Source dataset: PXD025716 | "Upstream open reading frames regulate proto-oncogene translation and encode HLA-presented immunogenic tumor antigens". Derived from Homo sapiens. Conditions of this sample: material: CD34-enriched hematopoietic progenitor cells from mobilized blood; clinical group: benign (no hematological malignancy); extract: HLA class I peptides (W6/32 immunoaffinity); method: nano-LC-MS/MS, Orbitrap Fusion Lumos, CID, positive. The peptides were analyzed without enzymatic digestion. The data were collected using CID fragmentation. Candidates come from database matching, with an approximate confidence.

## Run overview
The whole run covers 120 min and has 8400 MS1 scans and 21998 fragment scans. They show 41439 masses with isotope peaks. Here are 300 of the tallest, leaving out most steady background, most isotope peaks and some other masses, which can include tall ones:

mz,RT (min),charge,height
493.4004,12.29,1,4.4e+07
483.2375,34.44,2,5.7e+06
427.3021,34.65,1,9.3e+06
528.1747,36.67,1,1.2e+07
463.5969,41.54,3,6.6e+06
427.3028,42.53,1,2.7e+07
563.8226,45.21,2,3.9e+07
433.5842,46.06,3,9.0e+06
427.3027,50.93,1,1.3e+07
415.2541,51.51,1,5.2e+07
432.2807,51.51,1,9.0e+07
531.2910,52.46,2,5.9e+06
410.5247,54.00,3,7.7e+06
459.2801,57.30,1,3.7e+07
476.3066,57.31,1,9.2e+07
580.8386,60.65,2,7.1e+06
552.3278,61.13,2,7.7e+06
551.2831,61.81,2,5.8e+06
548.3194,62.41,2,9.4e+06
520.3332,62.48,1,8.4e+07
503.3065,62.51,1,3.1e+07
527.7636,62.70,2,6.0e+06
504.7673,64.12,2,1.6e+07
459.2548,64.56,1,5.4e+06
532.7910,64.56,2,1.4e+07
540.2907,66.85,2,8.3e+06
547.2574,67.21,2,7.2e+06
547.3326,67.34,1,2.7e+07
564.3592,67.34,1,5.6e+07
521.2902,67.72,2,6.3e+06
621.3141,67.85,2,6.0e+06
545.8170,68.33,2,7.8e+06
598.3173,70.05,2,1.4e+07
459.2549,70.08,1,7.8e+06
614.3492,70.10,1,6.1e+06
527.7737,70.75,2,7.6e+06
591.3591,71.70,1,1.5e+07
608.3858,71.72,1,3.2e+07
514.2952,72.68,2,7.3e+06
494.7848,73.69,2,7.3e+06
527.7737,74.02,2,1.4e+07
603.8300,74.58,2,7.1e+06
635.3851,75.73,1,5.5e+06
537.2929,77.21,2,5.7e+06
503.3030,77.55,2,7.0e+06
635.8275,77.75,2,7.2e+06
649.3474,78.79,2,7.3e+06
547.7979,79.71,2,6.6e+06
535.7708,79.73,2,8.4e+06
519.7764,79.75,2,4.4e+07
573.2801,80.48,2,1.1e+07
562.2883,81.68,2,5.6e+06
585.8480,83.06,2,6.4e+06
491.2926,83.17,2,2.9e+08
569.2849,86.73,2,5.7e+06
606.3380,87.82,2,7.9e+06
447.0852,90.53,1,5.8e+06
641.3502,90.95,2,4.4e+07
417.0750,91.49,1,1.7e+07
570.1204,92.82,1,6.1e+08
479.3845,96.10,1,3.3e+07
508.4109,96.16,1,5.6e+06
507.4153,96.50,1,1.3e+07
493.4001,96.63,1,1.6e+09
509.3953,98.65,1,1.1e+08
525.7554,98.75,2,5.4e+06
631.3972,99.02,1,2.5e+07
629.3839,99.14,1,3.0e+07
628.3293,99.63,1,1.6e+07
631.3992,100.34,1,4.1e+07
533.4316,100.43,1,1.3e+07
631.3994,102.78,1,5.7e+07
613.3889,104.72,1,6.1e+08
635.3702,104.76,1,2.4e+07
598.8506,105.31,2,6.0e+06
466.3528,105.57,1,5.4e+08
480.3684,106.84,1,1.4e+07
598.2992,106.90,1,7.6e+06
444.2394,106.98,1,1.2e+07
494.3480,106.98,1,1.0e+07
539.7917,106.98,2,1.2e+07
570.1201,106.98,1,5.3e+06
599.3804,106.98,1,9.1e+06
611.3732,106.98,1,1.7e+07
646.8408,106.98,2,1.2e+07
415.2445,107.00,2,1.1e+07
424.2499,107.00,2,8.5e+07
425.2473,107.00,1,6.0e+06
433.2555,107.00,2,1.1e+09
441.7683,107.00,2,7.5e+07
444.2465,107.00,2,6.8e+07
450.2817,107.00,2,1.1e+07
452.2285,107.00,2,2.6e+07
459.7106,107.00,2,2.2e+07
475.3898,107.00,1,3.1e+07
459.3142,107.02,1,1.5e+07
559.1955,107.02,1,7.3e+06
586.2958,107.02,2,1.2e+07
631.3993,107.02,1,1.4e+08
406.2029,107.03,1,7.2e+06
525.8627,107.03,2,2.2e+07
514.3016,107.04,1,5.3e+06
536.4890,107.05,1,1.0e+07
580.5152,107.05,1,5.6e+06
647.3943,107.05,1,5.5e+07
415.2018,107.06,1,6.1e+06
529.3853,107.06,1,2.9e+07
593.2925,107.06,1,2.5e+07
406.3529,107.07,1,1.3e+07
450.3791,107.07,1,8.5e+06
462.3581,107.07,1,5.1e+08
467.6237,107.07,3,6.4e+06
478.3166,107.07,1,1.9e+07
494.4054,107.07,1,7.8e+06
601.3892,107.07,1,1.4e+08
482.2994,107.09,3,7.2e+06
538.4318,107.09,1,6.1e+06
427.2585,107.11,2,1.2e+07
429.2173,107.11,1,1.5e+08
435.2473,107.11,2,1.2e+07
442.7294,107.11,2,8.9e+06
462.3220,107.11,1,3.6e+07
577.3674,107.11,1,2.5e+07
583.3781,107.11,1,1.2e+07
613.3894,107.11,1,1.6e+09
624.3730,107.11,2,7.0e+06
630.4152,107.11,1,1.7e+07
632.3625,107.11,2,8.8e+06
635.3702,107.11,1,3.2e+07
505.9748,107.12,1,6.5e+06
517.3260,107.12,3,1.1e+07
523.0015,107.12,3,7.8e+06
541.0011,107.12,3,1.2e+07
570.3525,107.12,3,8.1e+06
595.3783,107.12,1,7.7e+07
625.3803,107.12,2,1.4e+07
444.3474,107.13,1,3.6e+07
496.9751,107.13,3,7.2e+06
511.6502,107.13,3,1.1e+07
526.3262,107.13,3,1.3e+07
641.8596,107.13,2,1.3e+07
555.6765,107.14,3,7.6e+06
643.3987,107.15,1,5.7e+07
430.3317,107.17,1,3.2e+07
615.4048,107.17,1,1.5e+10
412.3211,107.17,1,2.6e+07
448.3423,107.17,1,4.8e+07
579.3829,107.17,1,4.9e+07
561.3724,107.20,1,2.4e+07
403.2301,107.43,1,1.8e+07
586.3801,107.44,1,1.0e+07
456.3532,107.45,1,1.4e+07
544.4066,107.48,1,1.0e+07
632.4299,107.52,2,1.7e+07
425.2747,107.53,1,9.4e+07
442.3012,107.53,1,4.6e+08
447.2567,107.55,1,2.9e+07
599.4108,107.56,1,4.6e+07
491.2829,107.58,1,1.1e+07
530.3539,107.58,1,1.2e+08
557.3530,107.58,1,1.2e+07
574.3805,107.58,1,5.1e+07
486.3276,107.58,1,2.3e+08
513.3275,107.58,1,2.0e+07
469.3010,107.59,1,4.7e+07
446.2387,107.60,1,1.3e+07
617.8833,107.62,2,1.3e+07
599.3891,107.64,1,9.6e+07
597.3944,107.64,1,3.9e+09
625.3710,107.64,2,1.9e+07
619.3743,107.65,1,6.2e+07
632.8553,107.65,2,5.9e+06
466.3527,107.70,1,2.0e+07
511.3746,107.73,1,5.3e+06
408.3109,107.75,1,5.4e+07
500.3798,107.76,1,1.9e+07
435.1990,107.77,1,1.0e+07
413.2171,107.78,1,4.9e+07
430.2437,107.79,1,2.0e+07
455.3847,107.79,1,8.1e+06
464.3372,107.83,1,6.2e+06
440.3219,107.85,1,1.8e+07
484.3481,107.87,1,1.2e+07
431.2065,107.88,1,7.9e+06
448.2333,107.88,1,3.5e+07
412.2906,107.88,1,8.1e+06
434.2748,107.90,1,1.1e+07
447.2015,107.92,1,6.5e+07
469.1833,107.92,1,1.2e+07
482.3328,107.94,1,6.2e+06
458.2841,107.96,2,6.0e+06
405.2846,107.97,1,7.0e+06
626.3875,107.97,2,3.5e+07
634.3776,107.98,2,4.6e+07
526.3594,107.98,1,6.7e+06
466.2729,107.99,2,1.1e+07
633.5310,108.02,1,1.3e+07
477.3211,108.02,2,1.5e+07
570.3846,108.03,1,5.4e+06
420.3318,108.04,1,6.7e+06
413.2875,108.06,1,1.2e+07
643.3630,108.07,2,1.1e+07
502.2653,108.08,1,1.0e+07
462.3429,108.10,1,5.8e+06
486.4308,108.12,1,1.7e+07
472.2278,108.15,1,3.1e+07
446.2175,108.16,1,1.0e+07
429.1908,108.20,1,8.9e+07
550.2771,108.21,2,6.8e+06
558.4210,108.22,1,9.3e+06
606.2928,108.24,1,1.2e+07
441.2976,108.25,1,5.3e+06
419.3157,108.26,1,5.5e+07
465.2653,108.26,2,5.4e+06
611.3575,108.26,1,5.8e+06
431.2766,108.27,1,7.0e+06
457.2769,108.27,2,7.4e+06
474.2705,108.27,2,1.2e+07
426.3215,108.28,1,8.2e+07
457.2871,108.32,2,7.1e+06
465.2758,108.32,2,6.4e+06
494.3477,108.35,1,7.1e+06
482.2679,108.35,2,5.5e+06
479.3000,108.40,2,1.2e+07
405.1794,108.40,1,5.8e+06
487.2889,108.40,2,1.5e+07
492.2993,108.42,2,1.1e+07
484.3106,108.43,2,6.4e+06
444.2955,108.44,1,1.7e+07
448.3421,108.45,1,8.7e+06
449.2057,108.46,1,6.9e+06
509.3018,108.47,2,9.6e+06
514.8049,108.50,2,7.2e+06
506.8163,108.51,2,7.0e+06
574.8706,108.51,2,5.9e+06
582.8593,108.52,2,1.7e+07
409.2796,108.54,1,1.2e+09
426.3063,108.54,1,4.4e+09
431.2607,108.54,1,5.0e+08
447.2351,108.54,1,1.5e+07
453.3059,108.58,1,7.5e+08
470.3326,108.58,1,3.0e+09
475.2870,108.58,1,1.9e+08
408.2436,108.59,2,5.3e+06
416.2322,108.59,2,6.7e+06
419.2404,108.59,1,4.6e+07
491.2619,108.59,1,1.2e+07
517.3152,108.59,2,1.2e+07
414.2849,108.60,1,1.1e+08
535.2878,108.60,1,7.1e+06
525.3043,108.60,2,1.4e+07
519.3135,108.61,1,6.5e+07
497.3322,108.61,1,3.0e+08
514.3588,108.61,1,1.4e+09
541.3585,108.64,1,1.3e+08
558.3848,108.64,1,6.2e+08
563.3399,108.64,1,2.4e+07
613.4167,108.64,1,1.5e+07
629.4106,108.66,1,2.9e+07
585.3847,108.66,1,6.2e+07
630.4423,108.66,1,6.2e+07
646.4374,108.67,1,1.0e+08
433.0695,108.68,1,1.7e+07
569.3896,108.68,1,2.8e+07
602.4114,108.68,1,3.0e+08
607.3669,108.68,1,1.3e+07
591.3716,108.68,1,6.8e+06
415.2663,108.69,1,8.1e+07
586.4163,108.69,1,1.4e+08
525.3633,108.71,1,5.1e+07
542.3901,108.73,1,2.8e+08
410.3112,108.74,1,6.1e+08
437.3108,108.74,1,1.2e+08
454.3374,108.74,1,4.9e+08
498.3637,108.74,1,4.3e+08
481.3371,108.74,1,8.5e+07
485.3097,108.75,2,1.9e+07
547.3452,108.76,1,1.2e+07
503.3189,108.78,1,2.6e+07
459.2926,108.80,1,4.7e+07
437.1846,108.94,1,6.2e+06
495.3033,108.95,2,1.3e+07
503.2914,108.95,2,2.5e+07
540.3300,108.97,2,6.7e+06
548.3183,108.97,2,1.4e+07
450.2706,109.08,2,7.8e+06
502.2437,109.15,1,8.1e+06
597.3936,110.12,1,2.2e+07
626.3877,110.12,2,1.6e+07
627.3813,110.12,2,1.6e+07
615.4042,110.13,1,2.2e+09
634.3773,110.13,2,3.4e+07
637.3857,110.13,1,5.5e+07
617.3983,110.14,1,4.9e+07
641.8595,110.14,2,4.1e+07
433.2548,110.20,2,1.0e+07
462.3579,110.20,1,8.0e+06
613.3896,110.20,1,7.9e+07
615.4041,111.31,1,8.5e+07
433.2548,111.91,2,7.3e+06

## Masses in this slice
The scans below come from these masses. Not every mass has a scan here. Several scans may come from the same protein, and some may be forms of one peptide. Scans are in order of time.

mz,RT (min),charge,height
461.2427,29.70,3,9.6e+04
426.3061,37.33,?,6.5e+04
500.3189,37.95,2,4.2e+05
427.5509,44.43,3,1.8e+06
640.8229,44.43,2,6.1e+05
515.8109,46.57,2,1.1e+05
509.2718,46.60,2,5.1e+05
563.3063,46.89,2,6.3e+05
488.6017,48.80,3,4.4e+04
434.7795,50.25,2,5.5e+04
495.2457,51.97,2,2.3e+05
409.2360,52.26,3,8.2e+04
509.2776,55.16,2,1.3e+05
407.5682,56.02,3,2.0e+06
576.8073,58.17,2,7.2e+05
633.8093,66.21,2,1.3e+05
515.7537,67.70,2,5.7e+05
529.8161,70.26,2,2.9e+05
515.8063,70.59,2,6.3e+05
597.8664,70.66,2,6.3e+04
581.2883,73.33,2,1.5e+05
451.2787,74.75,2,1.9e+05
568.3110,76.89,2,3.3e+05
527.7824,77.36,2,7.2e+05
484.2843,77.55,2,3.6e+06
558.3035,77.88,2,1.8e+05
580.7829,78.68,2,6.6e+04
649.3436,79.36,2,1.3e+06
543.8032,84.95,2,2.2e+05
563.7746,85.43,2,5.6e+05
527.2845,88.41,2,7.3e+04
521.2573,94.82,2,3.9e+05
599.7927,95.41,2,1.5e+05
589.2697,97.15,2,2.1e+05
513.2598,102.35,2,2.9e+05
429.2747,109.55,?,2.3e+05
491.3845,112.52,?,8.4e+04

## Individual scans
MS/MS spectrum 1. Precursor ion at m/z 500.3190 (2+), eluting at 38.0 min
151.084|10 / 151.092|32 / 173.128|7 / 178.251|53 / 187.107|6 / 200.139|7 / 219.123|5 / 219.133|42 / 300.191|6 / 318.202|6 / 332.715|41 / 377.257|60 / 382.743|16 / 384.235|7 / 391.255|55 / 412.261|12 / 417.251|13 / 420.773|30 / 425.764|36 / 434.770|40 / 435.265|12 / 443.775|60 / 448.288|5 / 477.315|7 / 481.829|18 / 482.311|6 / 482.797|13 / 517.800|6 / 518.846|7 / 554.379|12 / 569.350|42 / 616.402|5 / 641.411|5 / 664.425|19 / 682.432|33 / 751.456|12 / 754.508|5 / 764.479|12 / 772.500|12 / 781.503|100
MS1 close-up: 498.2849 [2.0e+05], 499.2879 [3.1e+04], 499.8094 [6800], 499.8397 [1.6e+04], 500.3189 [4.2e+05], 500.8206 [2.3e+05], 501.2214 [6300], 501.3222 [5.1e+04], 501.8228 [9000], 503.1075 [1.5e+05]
First choice: NIRGKLVSL (near certain, 99%)
Peak labels: {"b7": 781.50, "b7++": 391.26, "y2": 219.13, "b5": 569.35, "b6-H2O++": 332.72, "b8++": 434.77, "b8-H2O++": 425.76, "b6": 682.43, "b6-H2O": 664.43, "b7-NH3++": 382.74, "b7-NH3": 764.48, "y7": 772.50, "b3": 384.24, "a2": 200.14, "int VS": 187.11, "y3-H2O": 300.19, "y3": 318.20, "y6": 616.40}

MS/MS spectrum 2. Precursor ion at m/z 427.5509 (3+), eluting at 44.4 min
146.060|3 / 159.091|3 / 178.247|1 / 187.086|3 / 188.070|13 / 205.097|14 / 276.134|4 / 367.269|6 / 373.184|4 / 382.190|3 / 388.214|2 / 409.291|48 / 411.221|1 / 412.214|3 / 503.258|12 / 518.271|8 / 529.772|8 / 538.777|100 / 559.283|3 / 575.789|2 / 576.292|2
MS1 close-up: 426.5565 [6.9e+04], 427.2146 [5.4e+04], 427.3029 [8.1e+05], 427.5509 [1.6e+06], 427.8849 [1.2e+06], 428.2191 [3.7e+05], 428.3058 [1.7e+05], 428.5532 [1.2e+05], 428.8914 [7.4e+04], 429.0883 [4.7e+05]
First choice: RVFDTRTEAW (very likely, 90%)
Peak labels: {"b9++": 538.78, "y1": 205.10, "b8++": 503.26, "b9-H2O++": 529.77, "b4": 518.27, "y2": 276.13, "y6-H2O++": 373.18, "y6++": 382.19, "imm W": 159.09, "y1-H2O": 187.09, "b6++": 388.21}

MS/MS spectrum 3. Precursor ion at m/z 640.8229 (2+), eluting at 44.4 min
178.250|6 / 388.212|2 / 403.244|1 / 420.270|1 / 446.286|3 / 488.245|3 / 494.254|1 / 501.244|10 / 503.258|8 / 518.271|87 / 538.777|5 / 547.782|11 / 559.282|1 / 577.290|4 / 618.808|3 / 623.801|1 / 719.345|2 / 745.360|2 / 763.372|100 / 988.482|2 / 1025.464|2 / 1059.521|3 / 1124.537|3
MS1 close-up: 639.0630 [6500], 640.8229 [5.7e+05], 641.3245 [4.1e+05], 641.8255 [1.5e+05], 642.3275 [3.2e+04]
Same neutral mass as scan 2, at another charge and at about the same time. The peaks in common include scan 2's b4, b6++, b8++ and b9++.
First choice: RVFDTRTEAW (near certain, 99%)
Peak labels: {"y6": 763.37, "b4": 518.27, "b4-NH3": 501.24, "b8++": 503.26, "b9++": 538.78, "int TRTE": 488.25, "b9-NH3": 1059.52, "y9": 1124.54, "y6-H2O": 745.36, "b8-NH3": 988.48, "y8": 1025.46, "b6++": 388.21, "b8-H2O++": 494.25, "b3": 403.24}

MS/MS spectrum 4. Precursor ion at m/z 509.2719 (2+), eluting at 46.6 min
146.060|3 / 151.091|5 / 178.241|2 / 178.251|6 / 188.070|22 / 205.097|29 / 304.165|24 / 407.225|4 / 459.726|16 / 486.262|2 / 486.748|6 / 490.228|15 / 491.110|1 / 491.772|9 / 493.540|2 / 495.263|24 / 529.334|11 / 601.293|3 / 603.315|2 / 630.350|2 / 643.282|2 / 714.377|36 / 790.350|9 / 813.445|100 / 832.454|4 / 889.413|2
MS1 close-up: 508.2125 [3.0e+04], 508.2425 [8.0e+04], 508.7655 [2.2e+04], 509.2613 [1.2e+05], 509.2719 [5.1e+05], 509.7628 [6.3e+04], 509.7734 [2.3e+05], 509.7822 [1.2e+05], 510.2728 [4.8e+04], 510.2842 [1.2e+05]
First choice: KASENAIVW (very likely, 90%)
Peak labels: {"b8": 813.45, "b7": 714.38, "y1": 205.10, "y2": 304.17, "b8++": 407.23, "b6": 601.29}

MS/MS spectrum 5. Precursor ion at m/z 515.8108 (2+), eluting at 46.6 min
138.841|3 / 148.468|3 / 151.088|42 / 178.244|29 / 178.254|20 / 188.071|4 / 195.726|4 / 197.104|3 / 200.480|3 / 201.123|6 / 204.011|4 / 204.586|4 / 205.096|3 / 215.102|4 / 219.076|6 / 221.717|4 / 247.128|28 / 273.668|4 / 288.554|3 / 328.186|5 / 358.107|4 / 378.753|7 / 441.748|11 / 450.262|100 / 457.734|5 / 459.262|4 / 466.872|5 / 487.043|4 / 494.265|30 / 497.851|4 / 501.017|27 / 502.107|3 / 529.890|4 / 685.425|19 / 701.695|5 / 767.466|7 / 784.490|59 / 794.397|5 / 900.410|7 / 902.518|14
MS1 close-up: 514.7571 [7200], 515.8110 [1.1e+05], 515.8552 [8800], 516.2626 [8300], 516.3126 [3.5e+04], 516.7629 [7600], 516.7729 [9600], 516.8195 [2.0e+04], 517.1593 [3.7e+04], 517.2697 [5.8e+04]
First choice: KSKDILVDL (very likely, 95%)
Peak labels: {"b8++": 450.26, "b7": 784.49, "y2": 247.13, "b6": 685.43, "y8": 902.52, "b8-NH3++": 441.75, "b7-NH3": 767.47, "y3-H2O": 328.19, "int VD": 215.10}

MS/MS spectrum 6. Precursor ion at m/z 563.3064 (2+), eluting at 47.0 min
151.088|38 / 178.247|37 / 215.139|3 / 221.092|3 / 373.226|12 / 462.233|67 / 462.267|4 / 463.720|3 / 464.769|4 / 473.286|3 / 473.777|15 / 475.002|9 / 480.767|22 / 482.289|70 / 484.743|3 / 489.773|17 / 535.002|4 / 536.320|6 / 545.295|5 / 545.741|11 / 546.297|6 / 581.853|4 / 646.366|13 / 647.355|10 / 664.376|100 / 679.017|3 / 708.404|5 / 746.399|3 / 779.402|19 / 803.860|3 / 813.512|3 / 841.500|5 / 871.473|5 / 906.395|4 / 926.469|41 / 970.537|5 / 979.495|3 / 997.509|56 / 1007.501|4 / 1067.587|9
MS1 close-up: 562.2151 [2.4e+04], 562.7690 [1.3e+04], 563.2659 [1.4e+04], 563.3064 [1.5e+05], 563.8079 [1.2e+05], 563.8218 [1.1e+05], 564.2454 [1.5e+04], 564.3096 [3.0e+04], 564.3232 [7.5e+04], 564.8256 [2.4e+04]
First choice: KAFDQRLTF (near certain, 99%)
Peak labels: {"y5": 664.38, "b4": 462.23, "y8": 997.51, "y7": 926.47, "b8++": 480.77, "y6": 779.40, "y5-H2O": 646.37, "y5-NH3": 647.36, "y4": 536.32, "int LT": 215.14, "y8-H2O": 979.50, "b6": 746.40}

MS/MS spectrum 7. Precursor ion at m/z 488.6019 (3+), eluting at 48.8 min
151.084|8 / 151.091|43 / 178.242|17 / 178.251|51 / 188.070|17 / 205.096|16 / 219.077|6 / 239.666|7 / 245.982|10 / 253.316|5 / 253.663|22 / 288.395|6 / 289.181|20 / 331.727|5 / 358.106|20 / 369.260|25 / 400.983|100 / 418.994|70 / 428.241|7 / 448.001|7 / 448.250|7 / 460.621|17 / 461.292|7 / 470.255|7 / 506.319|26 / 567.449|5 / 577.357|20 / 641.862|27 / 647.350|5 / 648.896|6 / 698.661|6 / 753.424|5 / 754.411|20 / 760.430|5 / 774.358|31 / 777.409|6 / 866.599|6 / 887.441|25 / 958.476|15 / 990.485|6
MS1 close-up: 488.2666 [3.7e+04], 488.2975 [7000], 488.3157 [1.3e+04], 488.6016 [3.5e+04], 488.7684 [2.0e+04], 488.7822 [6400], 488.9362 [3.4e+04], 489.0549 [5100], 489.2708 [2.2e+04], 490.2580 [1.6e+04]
First choice: RVLHAISRYWY (near certain, 99%)
Peak labels: {"y5": 774.36, "b10++": 641.86, "b4": 506.32, "b3": 369.26, "y6": 887.44, "b4++": 253.66, "b5++": 289.18, "b5": 577.36, "y7": 958.48}

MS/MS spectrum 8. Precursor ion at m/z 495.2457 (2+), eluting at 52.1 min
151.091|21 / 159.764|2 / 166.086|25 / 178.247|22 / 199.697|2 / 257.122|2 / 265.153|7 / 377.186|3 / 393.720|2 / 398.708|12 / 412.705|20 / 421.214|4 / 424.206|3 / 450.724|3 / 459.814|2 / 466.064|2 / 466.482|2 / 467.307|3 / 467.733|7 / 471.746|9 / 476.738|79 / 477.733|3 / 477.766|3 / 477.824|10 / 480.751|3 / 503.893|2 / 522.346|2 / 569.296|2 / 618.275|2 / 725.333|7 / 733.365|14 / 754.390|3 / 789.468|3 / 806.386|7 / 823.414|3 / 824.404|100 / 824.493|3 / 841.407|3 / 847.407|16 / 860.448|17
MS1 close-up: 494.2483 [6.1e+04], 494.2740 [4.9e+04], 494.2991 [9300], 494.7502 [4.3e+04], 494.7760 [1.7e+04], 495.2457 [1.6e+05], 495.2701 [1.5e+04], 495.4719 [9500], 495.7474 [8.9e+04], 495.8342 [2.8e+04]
First choice: AANPHSFVF (near certain, 99%)
Peak labels: {"b8": 824.40, "y1": 166.09, "b8++": 412.71, "y7": 847.41, "y6": 733.37, "y2": 265.15, "b8-H2O": 806.39, "b7": 725.33, "y7++": 424.21, "y8-H2O++": 450.72, "b3": 257.12}

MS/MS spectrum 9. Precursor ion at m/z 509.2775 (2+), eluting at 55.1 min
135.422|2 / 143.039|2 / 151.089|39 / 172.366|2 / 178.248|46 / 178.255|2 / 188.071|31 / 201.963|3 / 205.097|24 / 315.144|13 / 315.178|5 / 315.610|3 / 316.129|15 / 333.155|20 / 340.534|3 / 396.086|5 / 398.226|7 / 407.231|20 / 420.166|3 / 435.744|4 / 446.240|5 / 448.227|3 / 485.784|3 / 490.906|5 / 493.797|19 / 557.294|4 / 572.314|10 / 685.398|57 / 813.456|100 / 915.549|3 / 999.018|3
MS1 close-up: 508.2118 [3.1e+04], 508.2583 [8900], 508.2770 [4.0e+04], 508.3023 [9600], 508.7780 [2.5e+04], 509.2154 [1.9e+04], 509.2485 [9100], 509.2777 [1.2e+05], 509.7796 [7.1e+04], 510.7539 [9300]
First choice: GTRSGLIQW (near certain, 99%)
Peak labels: {"b8": 813.46, "b7": 685.40, "y1": 205.10, "y2": 333.16, "b8++": 407.23, "y2-NH3": 316.13, "y2-H2O": 315.14, "b6": 572.31, "b8-H2O++": 398.23, "y3": 446.24, "b3": 315.18}

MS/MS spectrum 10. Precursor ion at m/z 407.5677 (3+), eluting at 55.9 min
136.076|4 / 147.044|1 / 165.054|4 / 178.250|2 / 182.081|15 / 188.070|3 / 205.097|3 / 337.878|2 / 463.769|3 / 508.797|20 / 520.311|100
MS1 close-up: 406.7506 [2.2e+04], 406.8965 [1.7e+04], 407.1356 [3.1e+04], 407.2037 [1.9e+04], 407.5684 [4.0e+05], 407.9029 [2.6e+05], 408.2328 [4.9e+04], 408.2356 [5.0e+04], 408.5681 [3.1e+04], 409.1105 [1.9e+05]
First choice: GSLSIKDPKLY (very likely, 90%)
Peak labels: {"y4": 520.31, "y1": 182.08, "imm Y": 136.08, "b9++": 463.77}

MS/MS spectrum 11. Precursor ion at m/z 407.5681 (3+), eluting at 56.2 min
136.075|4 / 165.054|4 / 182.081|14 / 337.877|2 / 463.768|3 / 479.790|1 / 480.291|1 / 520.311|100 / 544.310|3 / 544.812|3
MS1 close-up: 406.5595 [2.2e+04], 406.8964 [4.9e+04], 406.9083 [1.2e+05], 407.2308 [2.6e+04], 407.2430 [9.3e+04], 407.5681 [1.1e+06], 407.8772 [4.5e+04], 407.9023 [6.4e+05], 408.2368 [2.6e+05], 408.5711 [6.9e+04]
Same precursor as scan 10 and at about the same time. The peaks in common include that scan's b9++, y1 and y4.
First choice: GSLSIKDPKLY (very likely, 90%)
Peak labels: {"y4": 520.31, "y1": 182.08, "imm Y": 136.08, "b9++": 463.77}

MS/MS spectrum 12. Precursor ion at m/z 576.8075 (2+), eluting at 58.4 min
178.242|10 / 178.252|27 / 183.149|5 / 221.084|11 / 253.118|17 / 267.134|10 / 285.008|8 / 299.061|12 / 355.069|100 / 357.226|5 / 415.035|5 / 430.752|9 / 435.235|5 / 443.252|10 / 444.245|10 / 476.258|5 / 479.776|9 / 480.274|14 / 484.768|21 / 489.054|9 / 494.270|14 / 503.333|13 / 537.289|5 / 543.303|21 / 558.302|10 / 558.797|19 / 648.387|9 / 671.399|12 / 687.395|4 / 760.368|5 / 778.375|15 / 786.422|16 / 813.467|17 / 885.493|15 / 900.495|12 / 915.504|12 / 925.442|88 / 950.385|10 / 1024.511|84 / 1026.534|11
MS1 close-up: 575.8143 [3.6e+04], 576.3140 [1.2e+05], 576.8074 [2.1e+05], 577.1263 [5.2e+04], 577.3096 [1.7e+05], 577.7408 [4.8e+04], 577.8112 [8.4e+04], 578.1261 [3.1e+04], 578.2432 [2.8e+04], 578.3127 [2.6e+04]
First choice: KVFKYFSSF (near certain, 99%)
Peak labels: {"y7": 925.44, "y8": 1024.51, "y2": 253.12, "b6": 813.47, "y6": 778.38, "b8++": 494.27, "b4": 503.33, "b7": 900.50, "b5-H2O": 648.39, "y6-H2O": 760.37, "b3-H2O": 357.23}

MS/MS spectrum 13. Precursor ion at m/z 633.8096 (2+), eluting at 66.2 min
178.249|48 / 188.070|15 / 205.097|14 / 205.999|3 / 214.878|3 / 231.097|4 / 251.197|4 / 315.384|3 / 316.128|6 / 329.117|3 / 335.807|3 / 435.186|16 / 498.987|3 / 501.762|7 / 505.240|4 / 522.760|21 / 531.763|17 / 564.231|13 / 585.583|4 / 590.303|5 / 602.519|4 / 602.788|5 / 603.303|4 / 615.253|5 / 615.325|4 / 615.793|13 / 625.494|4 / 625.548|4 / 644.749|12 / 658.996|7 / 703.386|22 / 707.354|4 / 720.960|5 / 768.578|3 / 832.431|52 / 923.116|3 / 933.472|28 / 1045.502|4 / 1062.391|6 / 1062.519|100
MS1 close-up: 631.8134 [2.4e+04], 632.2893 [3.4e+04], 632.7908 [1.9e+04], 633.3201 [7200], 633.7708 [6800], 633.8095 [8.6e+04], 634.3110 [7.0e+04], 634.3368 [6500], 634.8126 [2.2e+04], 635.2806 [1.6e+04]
First choice: ATRFNLETEW (near certain, 99%)
Peak labels: {"b9": 1062.52, "b7": 832.43, "b8": 933.47, "b6": 703.39, "b9-H2O++": 522.76, "b9++": 531.76, "y3": 435.19, "y1": 205.10, "y4": 564.23, "y2-H2O": 316.13, "b5": 590.30, "int ET": 231.10, "b9-NH3": 1045.50}

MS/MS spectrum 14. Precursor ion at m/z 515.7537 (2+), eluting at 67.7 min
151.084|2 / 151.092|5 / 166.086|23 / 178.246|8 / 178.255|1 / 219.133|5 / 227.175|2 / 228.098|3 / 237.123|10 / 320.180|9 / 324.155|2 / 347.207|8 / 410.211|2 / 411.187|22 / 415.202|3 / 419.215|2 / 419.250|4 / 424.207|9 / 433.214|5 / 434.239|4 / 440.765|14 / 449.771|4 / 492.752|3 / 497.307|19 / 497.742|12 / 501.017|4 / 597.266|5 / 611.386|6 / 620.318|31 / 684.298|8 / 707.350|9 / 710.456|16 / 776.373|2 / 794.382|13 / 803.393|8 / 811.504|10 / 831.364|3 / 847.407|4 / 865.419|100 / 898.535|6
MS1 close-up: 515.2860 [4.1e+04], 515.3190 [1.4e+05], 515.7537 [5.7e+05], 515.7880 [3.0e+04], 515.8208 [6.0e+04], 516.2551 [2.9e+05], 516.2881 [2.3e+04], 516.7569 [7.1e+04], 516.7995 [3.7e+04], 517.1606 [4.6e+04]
First choice: KAFSWSSAF (near certain, 99%)
Peak labels: {"b8": 865.42, "b5": 620.32, "y1": 166.09, "y4": 411.19, "b7": 794.38, "y2": 237.12, "b8-H2O++": 424.21, "b6": 707.35, "y6": 684.30, "b3": 347.21, "b8++": 433.21, "y5": 597.27, "b4": 434.24, "b8-H2O": 847.41, "y7": 831.36, "y3": 324.16, "b7-H2O": 776.37}

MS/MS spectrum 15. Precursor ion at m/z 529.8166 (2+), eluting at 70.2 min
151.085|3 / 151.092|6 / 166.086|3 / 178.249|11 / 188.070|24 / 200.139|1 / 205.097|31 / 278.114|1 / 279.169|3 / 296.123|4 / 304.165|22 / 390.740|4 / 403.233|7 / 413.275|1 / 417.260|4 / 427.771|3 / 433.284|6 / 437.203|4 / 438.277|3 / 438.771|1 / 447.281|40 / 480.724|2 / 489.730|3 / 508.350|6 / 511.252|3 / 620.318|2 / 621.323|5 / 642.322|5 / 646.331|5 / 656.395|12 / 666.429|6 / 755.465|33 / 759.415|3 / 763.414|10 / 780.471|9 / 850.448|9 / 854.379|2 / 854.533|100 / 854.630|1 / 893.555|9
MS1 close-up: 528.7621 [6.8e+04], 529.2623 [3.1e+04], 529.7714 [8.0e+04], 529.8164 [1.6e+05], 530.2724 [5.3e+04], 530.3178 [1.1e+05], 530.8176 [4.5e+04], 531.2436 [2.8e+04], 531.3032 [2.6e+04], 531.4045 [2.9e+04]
First choice: ATIKEIVVW (very likely, 90%)
Peak labels: {"b8": 854.53, "b7": 755.47, "y1": 205.10, "y2": 304.17, "b6": 656.40, "y3": 403.23, "b8++": 427.77}

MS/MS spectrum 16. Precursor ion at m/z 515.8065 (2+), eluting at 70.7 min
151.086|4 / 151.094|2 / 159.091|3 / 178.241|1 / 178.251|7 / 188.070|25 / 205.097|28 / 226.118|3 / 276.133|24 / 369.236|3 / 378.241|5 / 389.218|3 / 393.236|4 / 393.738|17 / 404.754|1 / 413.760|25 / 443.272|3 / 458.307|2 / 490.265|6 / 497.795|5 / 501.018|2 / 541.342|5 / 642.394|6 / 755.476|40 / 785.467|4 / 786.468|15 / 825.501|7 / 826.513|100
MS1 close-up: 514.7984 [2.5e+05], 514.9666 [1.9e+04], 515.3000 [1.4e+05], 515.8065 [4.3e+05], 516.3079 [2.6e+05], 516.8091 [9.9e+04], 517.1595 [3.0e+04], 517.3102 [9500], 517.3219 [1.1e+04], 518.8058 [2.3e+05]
First choice: RVTLATIAW (near certain, 99%)
Peak labels: {"b8": 826.51, "b7": 755.48, "y1": 205.10, "b8++": 413.76, "y2": 276.13, "y4": 490.27, "b6": 642.39, "b5": 541.34, "b7++": 378.24, "y3": 389.22, "b7-H2O++": 369.24, "imm W": 159.09, "b8-H2O++": 404.75}

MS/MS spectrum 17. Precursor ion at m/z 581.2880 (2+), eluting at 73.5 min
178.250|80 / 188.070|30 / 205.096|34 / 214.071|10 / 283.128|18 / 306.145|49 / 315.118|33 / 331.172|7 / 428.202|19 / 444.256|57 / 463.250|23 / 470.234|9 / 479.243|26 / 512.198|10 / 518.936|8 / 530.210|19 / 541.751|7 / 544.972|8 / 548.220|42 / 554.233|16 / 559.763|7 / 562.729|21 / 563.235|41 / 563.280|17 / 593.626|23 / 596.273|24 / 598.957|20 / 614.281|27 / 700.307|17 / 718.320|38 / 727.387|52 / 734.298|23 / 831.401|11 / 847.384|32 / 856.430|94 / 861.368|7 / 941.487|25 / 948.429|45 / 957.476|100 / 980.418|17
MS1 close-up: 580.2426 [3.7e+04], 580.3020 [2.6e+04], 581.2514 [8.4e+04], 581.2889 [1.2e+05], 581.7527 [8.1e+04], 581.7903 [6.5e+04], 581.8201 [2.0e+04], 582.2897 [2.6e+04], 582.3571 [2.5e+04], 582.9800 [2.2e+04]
First choice: SSRLPWETW (near certain, 99%)
Peak labels: {"b8": 957.48, "b7": 856.43, "b4": 444.26, "b6": 727.39, "y2": 306.15, "y5": 718.32, "y1": 205.10, "b8++": 479.24, "y5-H2O": 700.31, "y6": 831.40, "b8-H2O++": 470.23, "b3": 331.17}

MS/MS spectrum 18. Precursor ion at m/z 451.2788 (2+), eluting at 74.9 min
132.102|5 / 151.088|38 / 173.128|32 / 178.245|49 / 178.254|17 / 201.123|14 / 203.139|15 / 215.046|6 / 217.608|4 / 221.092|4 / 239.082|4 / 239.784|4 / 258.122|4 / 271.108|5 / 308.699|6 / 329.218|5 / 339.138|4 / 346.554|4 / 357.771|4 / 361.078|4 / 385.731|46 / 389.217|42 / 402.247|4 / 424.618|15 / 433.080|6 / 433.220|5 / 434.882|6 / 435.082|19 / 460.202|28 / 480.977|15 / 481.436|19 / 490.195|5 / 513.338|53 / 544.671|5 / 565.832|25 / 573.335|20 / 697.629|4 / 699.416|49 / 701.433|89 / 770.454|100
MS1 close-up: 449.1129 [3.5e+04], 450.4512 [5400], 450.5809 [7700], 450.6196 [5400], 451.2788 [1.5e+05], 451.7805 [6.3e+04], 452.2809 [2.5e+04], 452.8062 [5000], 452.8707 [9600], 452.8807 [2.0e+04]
First choice: SIKIAWAL (very likely, 90%)
Peak labels: {"b7": 770.45, "y6": 701.43, "b5": 513.34, "b6": 699.42, "b7++": 385.73, "y3": 389.22, "a2": 173.13, "y5": 573.34, "y2": 203.14, "b2": 201.12, "y1": 132.10, "b3": 329.22, "int AW": 258.12}

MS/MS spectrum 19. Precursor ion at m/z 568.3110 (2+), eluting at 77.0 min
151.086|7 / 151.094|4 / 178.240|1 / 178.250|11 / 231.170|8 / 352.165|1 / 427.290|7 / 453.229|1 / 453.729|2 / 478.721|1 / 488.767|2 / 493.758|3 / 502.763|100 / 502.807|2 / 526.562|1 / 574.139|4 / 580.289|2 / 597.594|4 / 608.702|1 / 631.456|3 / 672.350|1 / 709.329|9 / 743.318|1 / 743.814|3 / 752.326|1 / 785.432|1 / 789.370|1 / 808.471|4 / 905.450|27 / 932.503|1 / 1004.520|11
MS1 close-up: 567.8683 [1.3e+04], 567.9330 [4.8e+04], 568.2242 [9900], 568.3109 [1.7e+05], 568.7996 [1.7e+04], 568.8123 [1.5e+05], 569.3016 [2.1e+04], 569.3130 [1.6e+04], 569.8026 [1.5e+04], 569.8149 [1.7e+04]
First choice: FRFEEPVVL (near certain, 99%)
Peak labels: {"b8++": 502.76, "b7": 905.45, "b8": 1004.52, "b5": 709.33, "y2": 231.17, "y4": 427.29, "b8-H2O++": 493.76, "b4": 580.29, "b7++": 453.23}

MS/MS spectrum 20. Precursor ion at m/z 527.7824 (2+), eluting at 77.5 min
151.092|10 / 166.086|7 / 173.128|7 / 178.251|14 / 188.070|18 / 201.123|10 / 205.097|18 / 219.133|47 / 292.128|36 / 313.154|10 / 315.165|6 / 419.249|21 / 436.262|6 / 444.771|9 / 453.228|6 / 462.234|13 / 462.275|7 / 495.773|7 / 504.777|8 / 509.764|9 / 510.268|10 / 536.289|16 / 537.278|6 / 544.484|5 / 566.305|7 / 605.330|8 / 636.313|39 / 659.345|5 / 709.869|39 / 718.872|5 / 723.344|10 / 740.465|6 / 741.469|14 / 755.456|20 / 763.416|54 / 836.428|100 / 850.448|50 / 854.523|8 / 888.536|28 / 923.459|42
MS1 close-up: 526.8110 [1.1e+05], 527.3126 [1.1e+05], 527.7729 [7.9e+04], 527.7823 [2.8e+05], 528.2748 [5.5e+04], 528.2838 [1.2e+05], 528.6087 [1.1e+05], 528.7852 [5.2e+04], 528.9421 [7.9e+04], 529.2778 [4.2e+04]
First choice: KSFSWSISL (near certain, 99%)
Peak labels: {"b7": 836.43, "y2": 219.13, "b8": 923.46, "b5": 636.31, "y4": 419.25, "b8++": 462.23, "b6": 723.34, "y2-H2O": 201.12, "y5": 605.33, "b8-H2O++": 453.23}

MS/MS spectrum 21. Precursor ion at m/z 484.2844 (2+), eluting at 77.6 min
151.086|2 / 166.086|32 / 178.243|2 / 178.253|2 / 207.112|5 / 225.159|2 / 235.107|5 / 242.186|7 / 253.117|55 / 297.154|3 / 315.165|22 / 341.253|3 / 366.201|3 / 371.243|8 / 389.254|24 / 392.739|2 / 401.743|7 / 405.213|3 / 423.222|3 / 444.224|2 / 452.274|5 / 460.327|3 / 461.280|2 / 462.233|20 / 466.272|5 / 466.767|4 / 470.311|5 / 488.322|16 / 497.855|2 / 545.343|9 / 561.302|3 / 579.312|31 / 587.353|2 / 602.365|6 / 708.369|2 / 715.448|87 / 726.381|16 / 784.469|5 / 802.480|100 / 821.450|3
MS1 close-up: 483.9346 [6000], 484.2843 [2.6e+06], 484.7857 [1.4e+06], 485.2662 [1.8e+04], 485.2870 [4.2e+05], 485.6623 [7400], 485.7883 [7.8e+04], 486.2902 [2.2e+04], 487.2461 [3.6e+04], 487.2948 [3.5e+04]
First choice: KLFVGGLSF (near certain, 99%)
Peak labels: {"b8": 802.48, "b7": 715.45, "y2": 253.12, "y1": 166.09, "y6": 579.31, "b3": 389.25, "int GGLS": 315.17, "y5-H2O": 462.23, "y7": 726.38, "b4": 488.32, "b5": 545.34, "b3-H2O": 371.24, "b2": 242.19, "b8++": 401.74, "b6": 602.37, "b8-H2O": 784.47, "b4-H2O": 470.31, "y2-H2O": 235.11, "y3": 366.20, "y4": 423.22, "y6-H2O": 561.30, "a4": 460.33, "y4-H2O": 405.21, "y8-H2O": 821.45, "b8-H2O++": 392.74, "b2-NH3": 225.16, "y7-H2O": 708.37}

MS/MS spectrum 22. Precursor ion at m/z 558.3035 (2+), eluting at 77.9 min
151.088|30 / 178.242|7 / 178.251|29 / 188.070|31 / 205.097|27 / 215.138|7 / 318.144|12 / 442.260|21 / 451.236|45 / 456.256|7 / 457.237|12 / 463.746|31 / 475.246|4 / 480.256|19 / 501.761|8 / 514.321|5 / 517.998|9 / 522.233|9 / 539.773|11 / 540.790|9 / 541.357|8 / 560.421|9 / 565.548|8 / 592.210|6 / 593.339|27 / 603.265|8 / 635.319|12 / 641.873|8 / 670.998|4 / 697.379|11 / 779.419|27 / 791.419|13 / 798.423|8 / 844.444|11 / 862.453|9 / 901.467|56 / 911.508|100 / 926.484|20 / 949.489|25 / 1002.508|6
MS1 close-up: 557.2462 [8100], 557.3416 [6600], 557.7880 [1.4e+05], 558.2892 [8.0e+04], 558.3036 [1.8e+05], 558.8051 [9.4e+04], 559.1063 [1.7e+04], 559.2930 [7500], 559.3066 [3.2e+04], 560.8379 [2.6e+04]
First choice: ITGPWRSLW (near certain, 99%)
Peak labels: {"b8": 911.51, "y7": 901.47, "y7++": 451.24, "y1": 205.10, "y6": 844.44, "y8++": 501.76, "b7": 798.42, "b2": 215.14, "b8++": 456.26, "y8": 1002.51}
Apparently also in the isolation window: STFWLRASF (2+), giving y4 480.26, b4 522.23, y5 593.34, b5 635.32, y6 779.42, b6 791.42, b7 862.45, y7 926.48, b8 949.49

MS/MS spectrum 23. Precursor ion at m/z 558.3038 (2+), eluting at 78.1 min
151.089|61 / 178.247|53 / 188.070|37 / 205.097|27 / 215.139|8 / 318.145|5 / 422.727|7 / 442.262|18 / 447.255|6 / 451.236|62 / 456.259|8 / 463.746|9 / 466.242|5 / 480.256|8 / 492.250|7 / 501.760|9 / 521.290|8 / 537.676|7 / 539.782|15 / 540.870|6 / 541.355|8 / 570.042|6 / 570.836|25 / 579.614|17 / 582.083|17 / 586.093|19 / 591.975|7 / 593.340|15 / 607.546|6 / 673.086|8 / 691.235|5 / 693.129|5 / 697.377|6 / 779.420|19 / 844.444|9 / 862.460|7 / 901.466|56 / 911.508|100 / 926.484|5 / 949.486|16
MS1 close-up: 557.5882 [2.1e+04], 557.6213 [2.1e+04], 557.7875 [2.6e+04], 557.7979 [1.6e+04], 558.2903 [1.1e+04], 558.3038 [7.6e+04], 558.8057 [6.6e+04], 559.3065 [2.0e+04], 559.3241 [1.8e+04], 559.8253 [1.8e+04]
The same precursor as scan 22 and at about the same time. The peaks in common include scan 22's b2, b8, b8++, y1, y6, y7, y7++ and y8++.
First choice: ITGPWRSLW (near certain, 99%)
Peak labels: {"b8": 911.51, "y7++": 451.24, "y7": 901.47, "y1": 205.10, "y8++": 501.76, "y6": 844.44, "b2": 215.14, "b8++": 456.26, "y6++": 422.73, "b8-H2O++": 447.26}
Apparently also in the isolation window: STFWLRASF (2+), giving y4 480.26, y5 593.34, y6 779.42, b7 862.46, y7 926.48, b8 949.49

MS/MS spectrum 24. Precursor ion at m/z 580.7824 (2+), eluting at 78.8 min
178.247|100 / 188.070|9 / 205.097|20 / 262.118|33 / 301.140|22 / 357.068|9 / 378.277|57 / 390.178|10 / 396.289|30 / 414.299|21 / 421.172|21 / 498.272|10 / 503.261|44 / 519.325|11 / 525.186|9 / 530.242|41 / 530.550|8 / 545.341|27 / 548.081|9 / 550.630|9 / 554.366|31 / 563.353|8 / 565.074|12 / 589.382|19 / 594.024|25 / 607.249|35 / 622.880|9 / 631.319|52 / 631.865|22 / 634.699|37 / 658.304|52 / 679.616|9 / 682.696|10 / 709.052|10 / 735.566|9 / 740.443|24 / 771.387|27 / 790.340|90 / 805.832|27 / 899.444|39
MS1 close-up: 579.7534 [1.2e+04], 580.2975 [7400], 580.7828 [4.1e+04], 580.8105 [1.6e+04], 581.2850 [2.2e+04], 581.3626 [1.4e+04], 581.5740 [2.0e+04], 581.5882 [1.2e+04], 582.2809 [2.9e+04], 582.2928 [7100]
First choice: ASLEEQLQGW (near certain, 99%)
Peak labels: {"b6": 658.30, "y5": 631.32, "y4": 503.26, "b5": 530.24, "b8": 899.44, "y2": 262.12, "b7": 771.39, "y1": 205.10, "y3": 390.18}
Apparently also in the isolation window: GAAKLLWSEW (2+), giving y3 421.17, b6 554.37, y4 607.25, b7 740.44

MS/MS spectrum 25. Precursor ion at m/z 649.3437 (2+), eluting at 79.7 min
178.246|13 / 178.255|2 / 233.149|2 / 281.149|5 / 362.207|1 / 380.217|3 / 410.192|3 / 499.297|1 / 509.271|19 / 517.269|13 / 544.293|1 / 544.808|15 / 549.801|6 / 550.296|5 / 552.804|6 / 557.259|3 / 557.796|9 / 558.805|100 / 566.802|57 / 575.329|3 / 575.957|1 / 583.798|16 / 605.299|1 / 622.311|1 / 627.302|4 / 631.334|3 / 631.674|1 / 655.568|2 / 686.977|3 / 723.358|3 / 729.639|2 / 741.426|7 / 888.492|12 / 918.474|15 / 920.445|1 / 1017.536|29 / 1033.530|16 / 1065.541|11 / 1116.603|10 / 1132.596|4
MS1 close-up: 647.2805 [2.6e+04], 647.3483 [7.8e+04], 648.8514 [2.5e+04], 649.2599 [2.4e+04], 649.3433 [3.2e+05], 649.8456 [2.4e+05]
First choice: RTIQELFEVY (near certain, 99%)
Peak labels: {"b9++": 558.81, "b8": 1017.54, "b8++": 509.27, "b7": 888.49, "b9": 1116.60, "b6": 741.43, "b9-H2O++": 549.80, "b9-NH3++": 550.30, "y2": 281.15, "y4": 557.26, "y3": 410.19, "b6-H2O++": 362.21, "b4": 499.30}
Apparently also in the isolation window: RTFAVTDELVF (2+), giving b5 575.33, y5 622.31, y6 723.36, b8 920.45, b9 1033.53, b10 1132.60

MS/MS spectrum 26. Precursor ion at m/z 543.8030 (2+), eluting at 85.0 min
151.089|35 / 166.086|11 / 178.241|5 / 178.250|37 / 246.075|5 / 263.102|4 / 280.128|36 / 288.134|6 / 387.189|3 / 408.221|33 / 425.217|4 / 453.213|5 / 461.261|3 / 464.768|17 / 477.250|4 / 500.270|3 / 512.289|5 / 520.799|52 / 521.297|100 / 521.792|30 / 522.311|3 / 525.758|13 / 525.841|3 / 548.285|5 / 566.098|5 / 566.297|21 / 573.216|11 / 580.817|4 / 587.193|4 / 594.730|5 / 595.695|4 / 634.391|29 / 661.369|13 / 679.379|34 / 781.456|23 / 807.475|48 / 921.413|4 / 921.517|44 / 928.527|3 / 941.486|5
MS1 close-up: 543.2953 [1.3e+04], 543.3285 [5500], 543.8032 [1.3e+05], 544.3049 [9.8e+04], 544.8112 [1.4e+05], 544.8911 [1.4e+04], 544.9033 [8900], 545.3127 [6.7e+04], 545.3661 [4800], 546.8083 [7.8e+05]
First choice: ASFFILKNF (near certain, 99%)
Peak labels: {"b7": 807.48, "b8": 921.52, "y2": 280.13, "b6": 679.38, "y3": 408.22, "y5": 634.39, "y6": 781.46, "b5": 566.30, "y7++": 464.77, "b6-H2O": 661.37, "y1": 166.09, "b3-H2O": 288.13, "b5-H2O": 548.29, "b4": 453.21, "a4": 425.22, "y2-NH3": 263.10, "b8++": 461.26, "y7": 928.53}

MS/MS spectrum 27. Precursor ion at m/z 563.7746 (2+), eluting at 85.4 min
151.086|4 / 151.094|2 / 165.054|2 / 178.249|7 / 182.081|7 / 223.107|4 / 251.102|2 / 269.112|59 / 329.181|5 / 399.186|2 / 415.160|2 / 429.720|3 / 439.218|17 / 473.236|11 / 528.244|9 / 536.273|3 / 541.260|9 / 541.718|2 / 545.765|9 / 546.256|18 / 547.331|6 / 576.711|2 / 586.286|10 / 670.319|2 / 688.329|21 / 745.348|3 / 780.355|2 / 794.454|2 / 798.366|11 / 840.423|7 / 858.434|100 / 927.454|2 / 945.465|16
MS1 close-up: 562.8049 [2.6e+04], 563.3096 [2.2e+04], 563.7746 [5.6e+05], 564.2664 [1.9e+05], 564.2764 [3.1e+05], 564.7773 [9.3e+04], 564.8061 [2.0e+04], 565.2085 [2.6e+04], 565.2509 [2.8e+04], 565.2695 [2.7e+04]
First choice: QSLPDFGISY (near certain, 99%)
Peak labels: {"b8": 858.43, "y2": 269.11, "b6": 688.33, "y4": 439.22, "b9": 945.47, "y7": 798.37, "int LPDF": 473.24, "y5": 586.29, "b5": 541.26, "y1": 182.08, "b8-H2O": 840.42, "b3": 329.18, "b7": 745.35, "b6-H2O": 670.32, "b9-H2O": 927.45, "y2-H2O": 251.10, "y7-H2O": 780.36}

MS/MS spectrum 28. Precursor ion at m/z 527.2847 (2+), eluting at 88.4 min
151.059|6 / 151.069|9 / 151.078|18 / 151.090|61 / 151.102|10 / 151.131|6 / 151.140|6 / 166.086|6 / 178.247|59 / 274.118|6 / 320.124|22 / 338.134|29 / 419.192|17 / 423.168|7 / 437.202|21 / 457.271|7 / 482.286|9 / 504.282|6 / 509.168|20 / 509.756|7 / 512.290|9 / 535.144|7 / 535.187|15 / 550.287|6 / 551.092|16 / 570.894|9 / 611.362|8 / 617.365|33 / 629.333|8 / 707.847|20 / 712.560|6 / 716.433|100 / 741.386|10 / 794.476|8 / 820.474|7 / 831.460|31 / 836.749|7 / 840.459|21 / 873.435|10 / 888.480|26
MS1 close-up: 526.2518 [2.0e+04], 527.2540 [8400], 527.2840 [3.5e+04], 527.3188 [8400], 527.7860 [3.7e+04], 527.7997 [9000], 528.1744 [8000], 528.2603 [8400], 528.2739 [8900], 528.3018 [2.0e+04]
First choice: KLFDLVDGF (near certain, 99%)
Peak labels: {"b6": 716.43, "b5": 617.37, "b7": 831.46, "y3": 338.13, "b8": 888.48, "y3-H2O": 320.12, "y4": 437.20, "y4-H2O": 419.19, "y1": 166.09, "b4": 504.28, "y5": 550.29}

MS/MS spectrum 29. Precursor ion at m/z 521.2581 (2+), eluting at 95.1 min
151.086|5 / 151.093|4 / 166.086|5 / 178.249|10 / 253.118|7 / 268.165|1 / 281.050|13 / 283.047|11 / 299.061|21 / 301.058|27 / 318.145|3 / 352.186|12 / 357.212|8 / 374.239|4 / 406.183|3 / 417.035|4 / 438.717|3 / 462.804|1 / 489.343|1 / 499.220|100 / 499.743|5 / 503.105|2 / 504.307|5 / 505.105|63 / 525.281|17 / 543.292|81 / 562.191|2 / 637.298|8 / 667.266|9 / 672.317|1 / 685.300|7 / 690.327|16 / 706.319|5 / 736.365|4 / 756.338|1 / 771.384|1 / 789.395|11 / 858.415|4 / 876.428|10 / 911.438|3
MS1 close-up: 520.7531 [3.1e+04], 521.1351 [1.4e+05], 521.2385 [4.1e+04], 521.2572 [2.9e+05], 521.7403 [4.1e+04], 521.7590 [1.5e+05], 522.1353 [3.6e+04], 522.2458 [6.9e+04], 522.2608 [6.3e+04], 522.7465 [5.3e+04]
First choice: ATIAWM[+15.9949]VSF (near certain, 99%)
Peak labels: {"y4": 499.22, "b5": 543.29, "b5-H2O": 525.28, "b6": 690.33, "y3": 352.19, "b7": 789.40, "b8": 876.43, "b4": 357.21, "y5": 685.30, "y2": 253.12, "y1": 166.09, "b8-H2O": 858.42, "y6": 756.34, "b7-H2O": 771.38, "b3-H2O": 268.17, "b6-H2O": 672.32}

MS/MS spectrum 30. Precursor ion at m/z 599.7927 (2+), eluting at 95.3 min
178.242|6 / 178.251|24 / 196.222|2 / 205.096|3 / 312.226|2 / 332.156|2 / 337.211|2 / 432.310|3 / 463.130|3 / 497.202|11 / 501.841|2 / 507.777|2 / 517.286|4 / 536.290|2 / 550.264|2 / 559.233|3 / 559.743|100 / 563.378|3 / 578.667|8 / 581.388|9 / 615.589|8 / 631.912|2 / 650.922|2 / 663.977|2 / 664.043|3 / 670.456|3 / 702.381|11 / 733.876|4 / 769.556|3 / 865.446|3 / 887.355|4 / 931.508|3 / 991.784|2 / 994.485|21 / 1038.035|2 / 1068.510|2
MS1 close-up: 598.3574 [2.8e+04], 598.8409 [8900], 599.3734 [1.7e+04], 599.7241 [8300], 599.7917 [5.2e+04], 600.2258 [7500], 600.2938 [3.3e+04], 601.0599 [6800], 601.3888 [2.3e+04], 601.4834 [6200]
First choice: VVLADGFYEW (very likely, 90%)
Peak labels: {"b9": 994.49, "b7": 702.38, "y3": 497.20, "y7": 887.36, "b8": 865.45, "y1": 205.10, "b3": 312.23}

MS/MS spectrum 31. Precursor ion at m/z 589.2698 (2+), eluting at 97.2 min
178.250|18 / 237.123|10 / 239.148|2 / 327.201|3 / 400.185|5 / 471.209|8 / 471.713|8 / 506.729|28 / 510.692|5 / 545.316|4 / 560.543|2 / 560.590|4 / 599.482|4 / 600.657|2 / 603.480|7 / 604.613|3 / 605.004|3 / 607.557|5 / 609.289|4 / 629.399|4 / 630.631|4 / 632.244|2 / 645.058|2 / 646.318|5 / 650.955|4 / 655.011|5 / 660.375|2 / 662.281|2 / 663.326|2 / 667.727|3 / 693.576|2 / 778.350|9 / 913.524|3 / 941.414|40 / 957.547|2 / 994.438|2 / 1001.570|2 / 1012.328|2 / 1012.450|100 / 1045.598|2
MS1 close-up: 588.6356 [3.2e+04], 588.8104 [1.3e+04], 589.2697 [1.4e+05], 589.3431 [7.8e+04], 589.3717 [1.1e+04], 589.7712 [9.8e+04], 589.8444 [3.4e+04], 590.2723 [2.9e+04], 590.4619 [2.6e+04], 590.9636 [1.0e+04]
First choice: [-17.0265]-QTFRFDYAF (near certain, 99%)
Peak labels: {"b8": 1012.45, "b7": 941.41, "b8++": 506.73, "y2": 237.12, "b6": 778.35, "b7++ M+1": 471.71, "b7++": 471.21, "y3": 400.19, "y5": 662.28, "b5": 663.33, "b8-H2O": 994.44}

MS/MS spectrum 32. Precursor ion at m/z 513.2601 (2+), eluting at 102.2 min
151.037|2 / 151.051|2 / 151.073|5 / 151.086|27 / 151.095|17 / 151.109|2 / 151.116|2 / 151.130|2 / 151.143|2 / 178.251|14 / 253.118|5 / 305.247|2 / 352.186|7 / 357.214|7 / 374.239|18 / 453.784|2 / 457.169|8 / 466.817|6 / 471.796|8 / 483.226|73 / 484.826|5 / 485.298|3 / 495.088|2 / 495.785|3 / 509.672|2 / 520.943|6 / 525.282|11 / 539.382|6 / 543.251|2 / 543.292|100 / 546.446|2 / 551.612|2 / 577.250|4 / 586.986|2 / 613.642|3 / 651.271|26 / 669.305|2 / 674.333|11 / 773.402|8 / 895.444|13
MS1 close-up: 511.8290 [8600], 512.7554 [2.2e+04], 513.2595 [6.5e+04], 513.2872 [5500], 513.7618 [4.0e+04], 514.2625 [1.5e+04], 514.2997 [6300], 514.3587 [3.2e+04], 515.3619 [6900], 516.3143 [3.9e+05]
Against scan 29, this peptide measures about 16.00 Da lighter. Shared peaks include scan 29's b4, b5, y2 and y3. Shifted by that mass: that scan's b6 to 674.33, b7 to 773.40, y4 to 483.23, y5 to 669.31.
First choice: ATIAWMVSF (near certain, 99%)
Peak labels: {"b5": 543.29, "y4": 483.23, "b5-H2O": 525.28, "b6": 674.33, "b7": 773.40, "b4": 357.21, "y3": 352.19, "y2": 253.12, "y5": 669.31}

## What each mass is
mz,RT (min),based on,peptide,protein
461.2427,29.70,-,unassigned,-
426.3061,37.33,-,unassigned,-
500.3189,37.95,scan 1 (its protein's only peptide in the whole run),NIRGKLVSL,GPX7 (rests on one peptide)
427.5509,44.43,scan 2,RVFDTRTEAW,KLHDC3
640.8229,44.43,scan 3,RVFDTRTEAW,KLHDC3
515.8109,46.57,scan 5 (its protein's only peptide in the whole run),KSKDILVDL,MID1IP1 (rests on one peptide)
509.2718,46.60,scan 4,KASENAIVW,AP2M1
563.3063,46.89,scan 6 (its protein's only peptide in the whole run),KAFDQRLTF,DTX3 (rests on one peptide)
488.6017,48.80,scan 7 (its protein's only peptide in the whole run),RVLHAISRYWY,TRIP12 (rests on one peptide)
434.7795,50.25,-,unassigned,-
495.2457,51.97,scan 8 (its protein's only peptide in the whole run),AANPHSFVF,PPAN (rests on one peptide)
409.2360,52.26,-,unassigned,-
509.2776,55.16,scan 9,GTRSGLIQW,SMG1
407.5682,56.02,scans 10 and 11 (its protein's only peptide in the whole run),GSLSIKDPKLY,STK10 (rests on one peptide)
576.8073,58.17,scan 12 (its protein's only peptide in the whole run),KVFKYFSSF,ZNF486 (rests on one peptide)
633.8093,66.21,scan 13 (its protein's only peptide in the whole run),ATRFNLETEW,OPA1 (rests on one peptide)
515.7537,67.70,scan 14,KAFSWSSAF,ZNF92
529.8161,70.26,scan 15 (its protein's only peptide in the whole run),ATIKEIVVW,FIGNL1 (rests on one peptide)
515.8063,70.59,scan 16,RVTLATIAW,GLIPR1
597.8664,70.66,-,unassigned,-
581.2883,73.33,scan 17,SSRLPWETW,RFX5
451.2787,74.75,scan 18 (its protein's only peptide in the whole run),SIKIAWAL,SCAF4 (rests on one peptide)
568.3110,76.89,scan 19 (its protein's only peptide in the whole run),FRFEEPVVL,NOTCH1 (rests on one peptide)
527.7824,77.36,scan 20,KSFSWSISL,ZNF14
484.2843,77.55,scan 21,KLFVGGLSF,CIRBP
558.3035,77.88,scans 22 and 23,ITGPWRSLW,GTF3C5
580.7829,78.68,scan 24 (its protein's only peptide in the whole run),ASLEEQLQGW,ARL6IP1 (rests on one peptide)
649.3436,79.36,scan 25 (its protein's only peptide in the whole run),RTIQELFEVY,EP400 (rests on one peptide)
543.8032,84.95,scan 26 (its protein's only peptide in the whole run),ASFFILKNF,SSR3 (rests on one peptide)
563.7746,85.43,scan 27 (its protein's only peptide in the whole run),QSLPDFGISY,FERMT3 (rests on one peptide)
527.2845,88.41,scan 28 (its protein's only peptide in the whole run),KLFDLVDGF,NF1 (rests on one peptide)
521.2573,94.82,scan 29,ATIAWM[+15.9949]VSF,GLIPR1
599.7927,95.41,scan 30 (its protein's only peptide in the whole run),VVLADGFYEW,HMCES (rests on one peptide)
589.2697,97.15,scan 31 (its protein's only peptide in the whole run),[-17.0265]-QTFRFDYAF,KIF2A (rests on one peptide)
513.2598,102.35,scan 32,ATIAWMVSF,GLIPR1
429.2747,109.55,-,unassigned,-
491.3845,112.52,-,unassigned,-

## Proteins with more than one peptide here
- Scans 16, 29 and 32: 2 peptides of Glioma pathogenesis-related protein 1 (GLIPR1, P48060). These scans cover residues 2-14 of its 266 residues.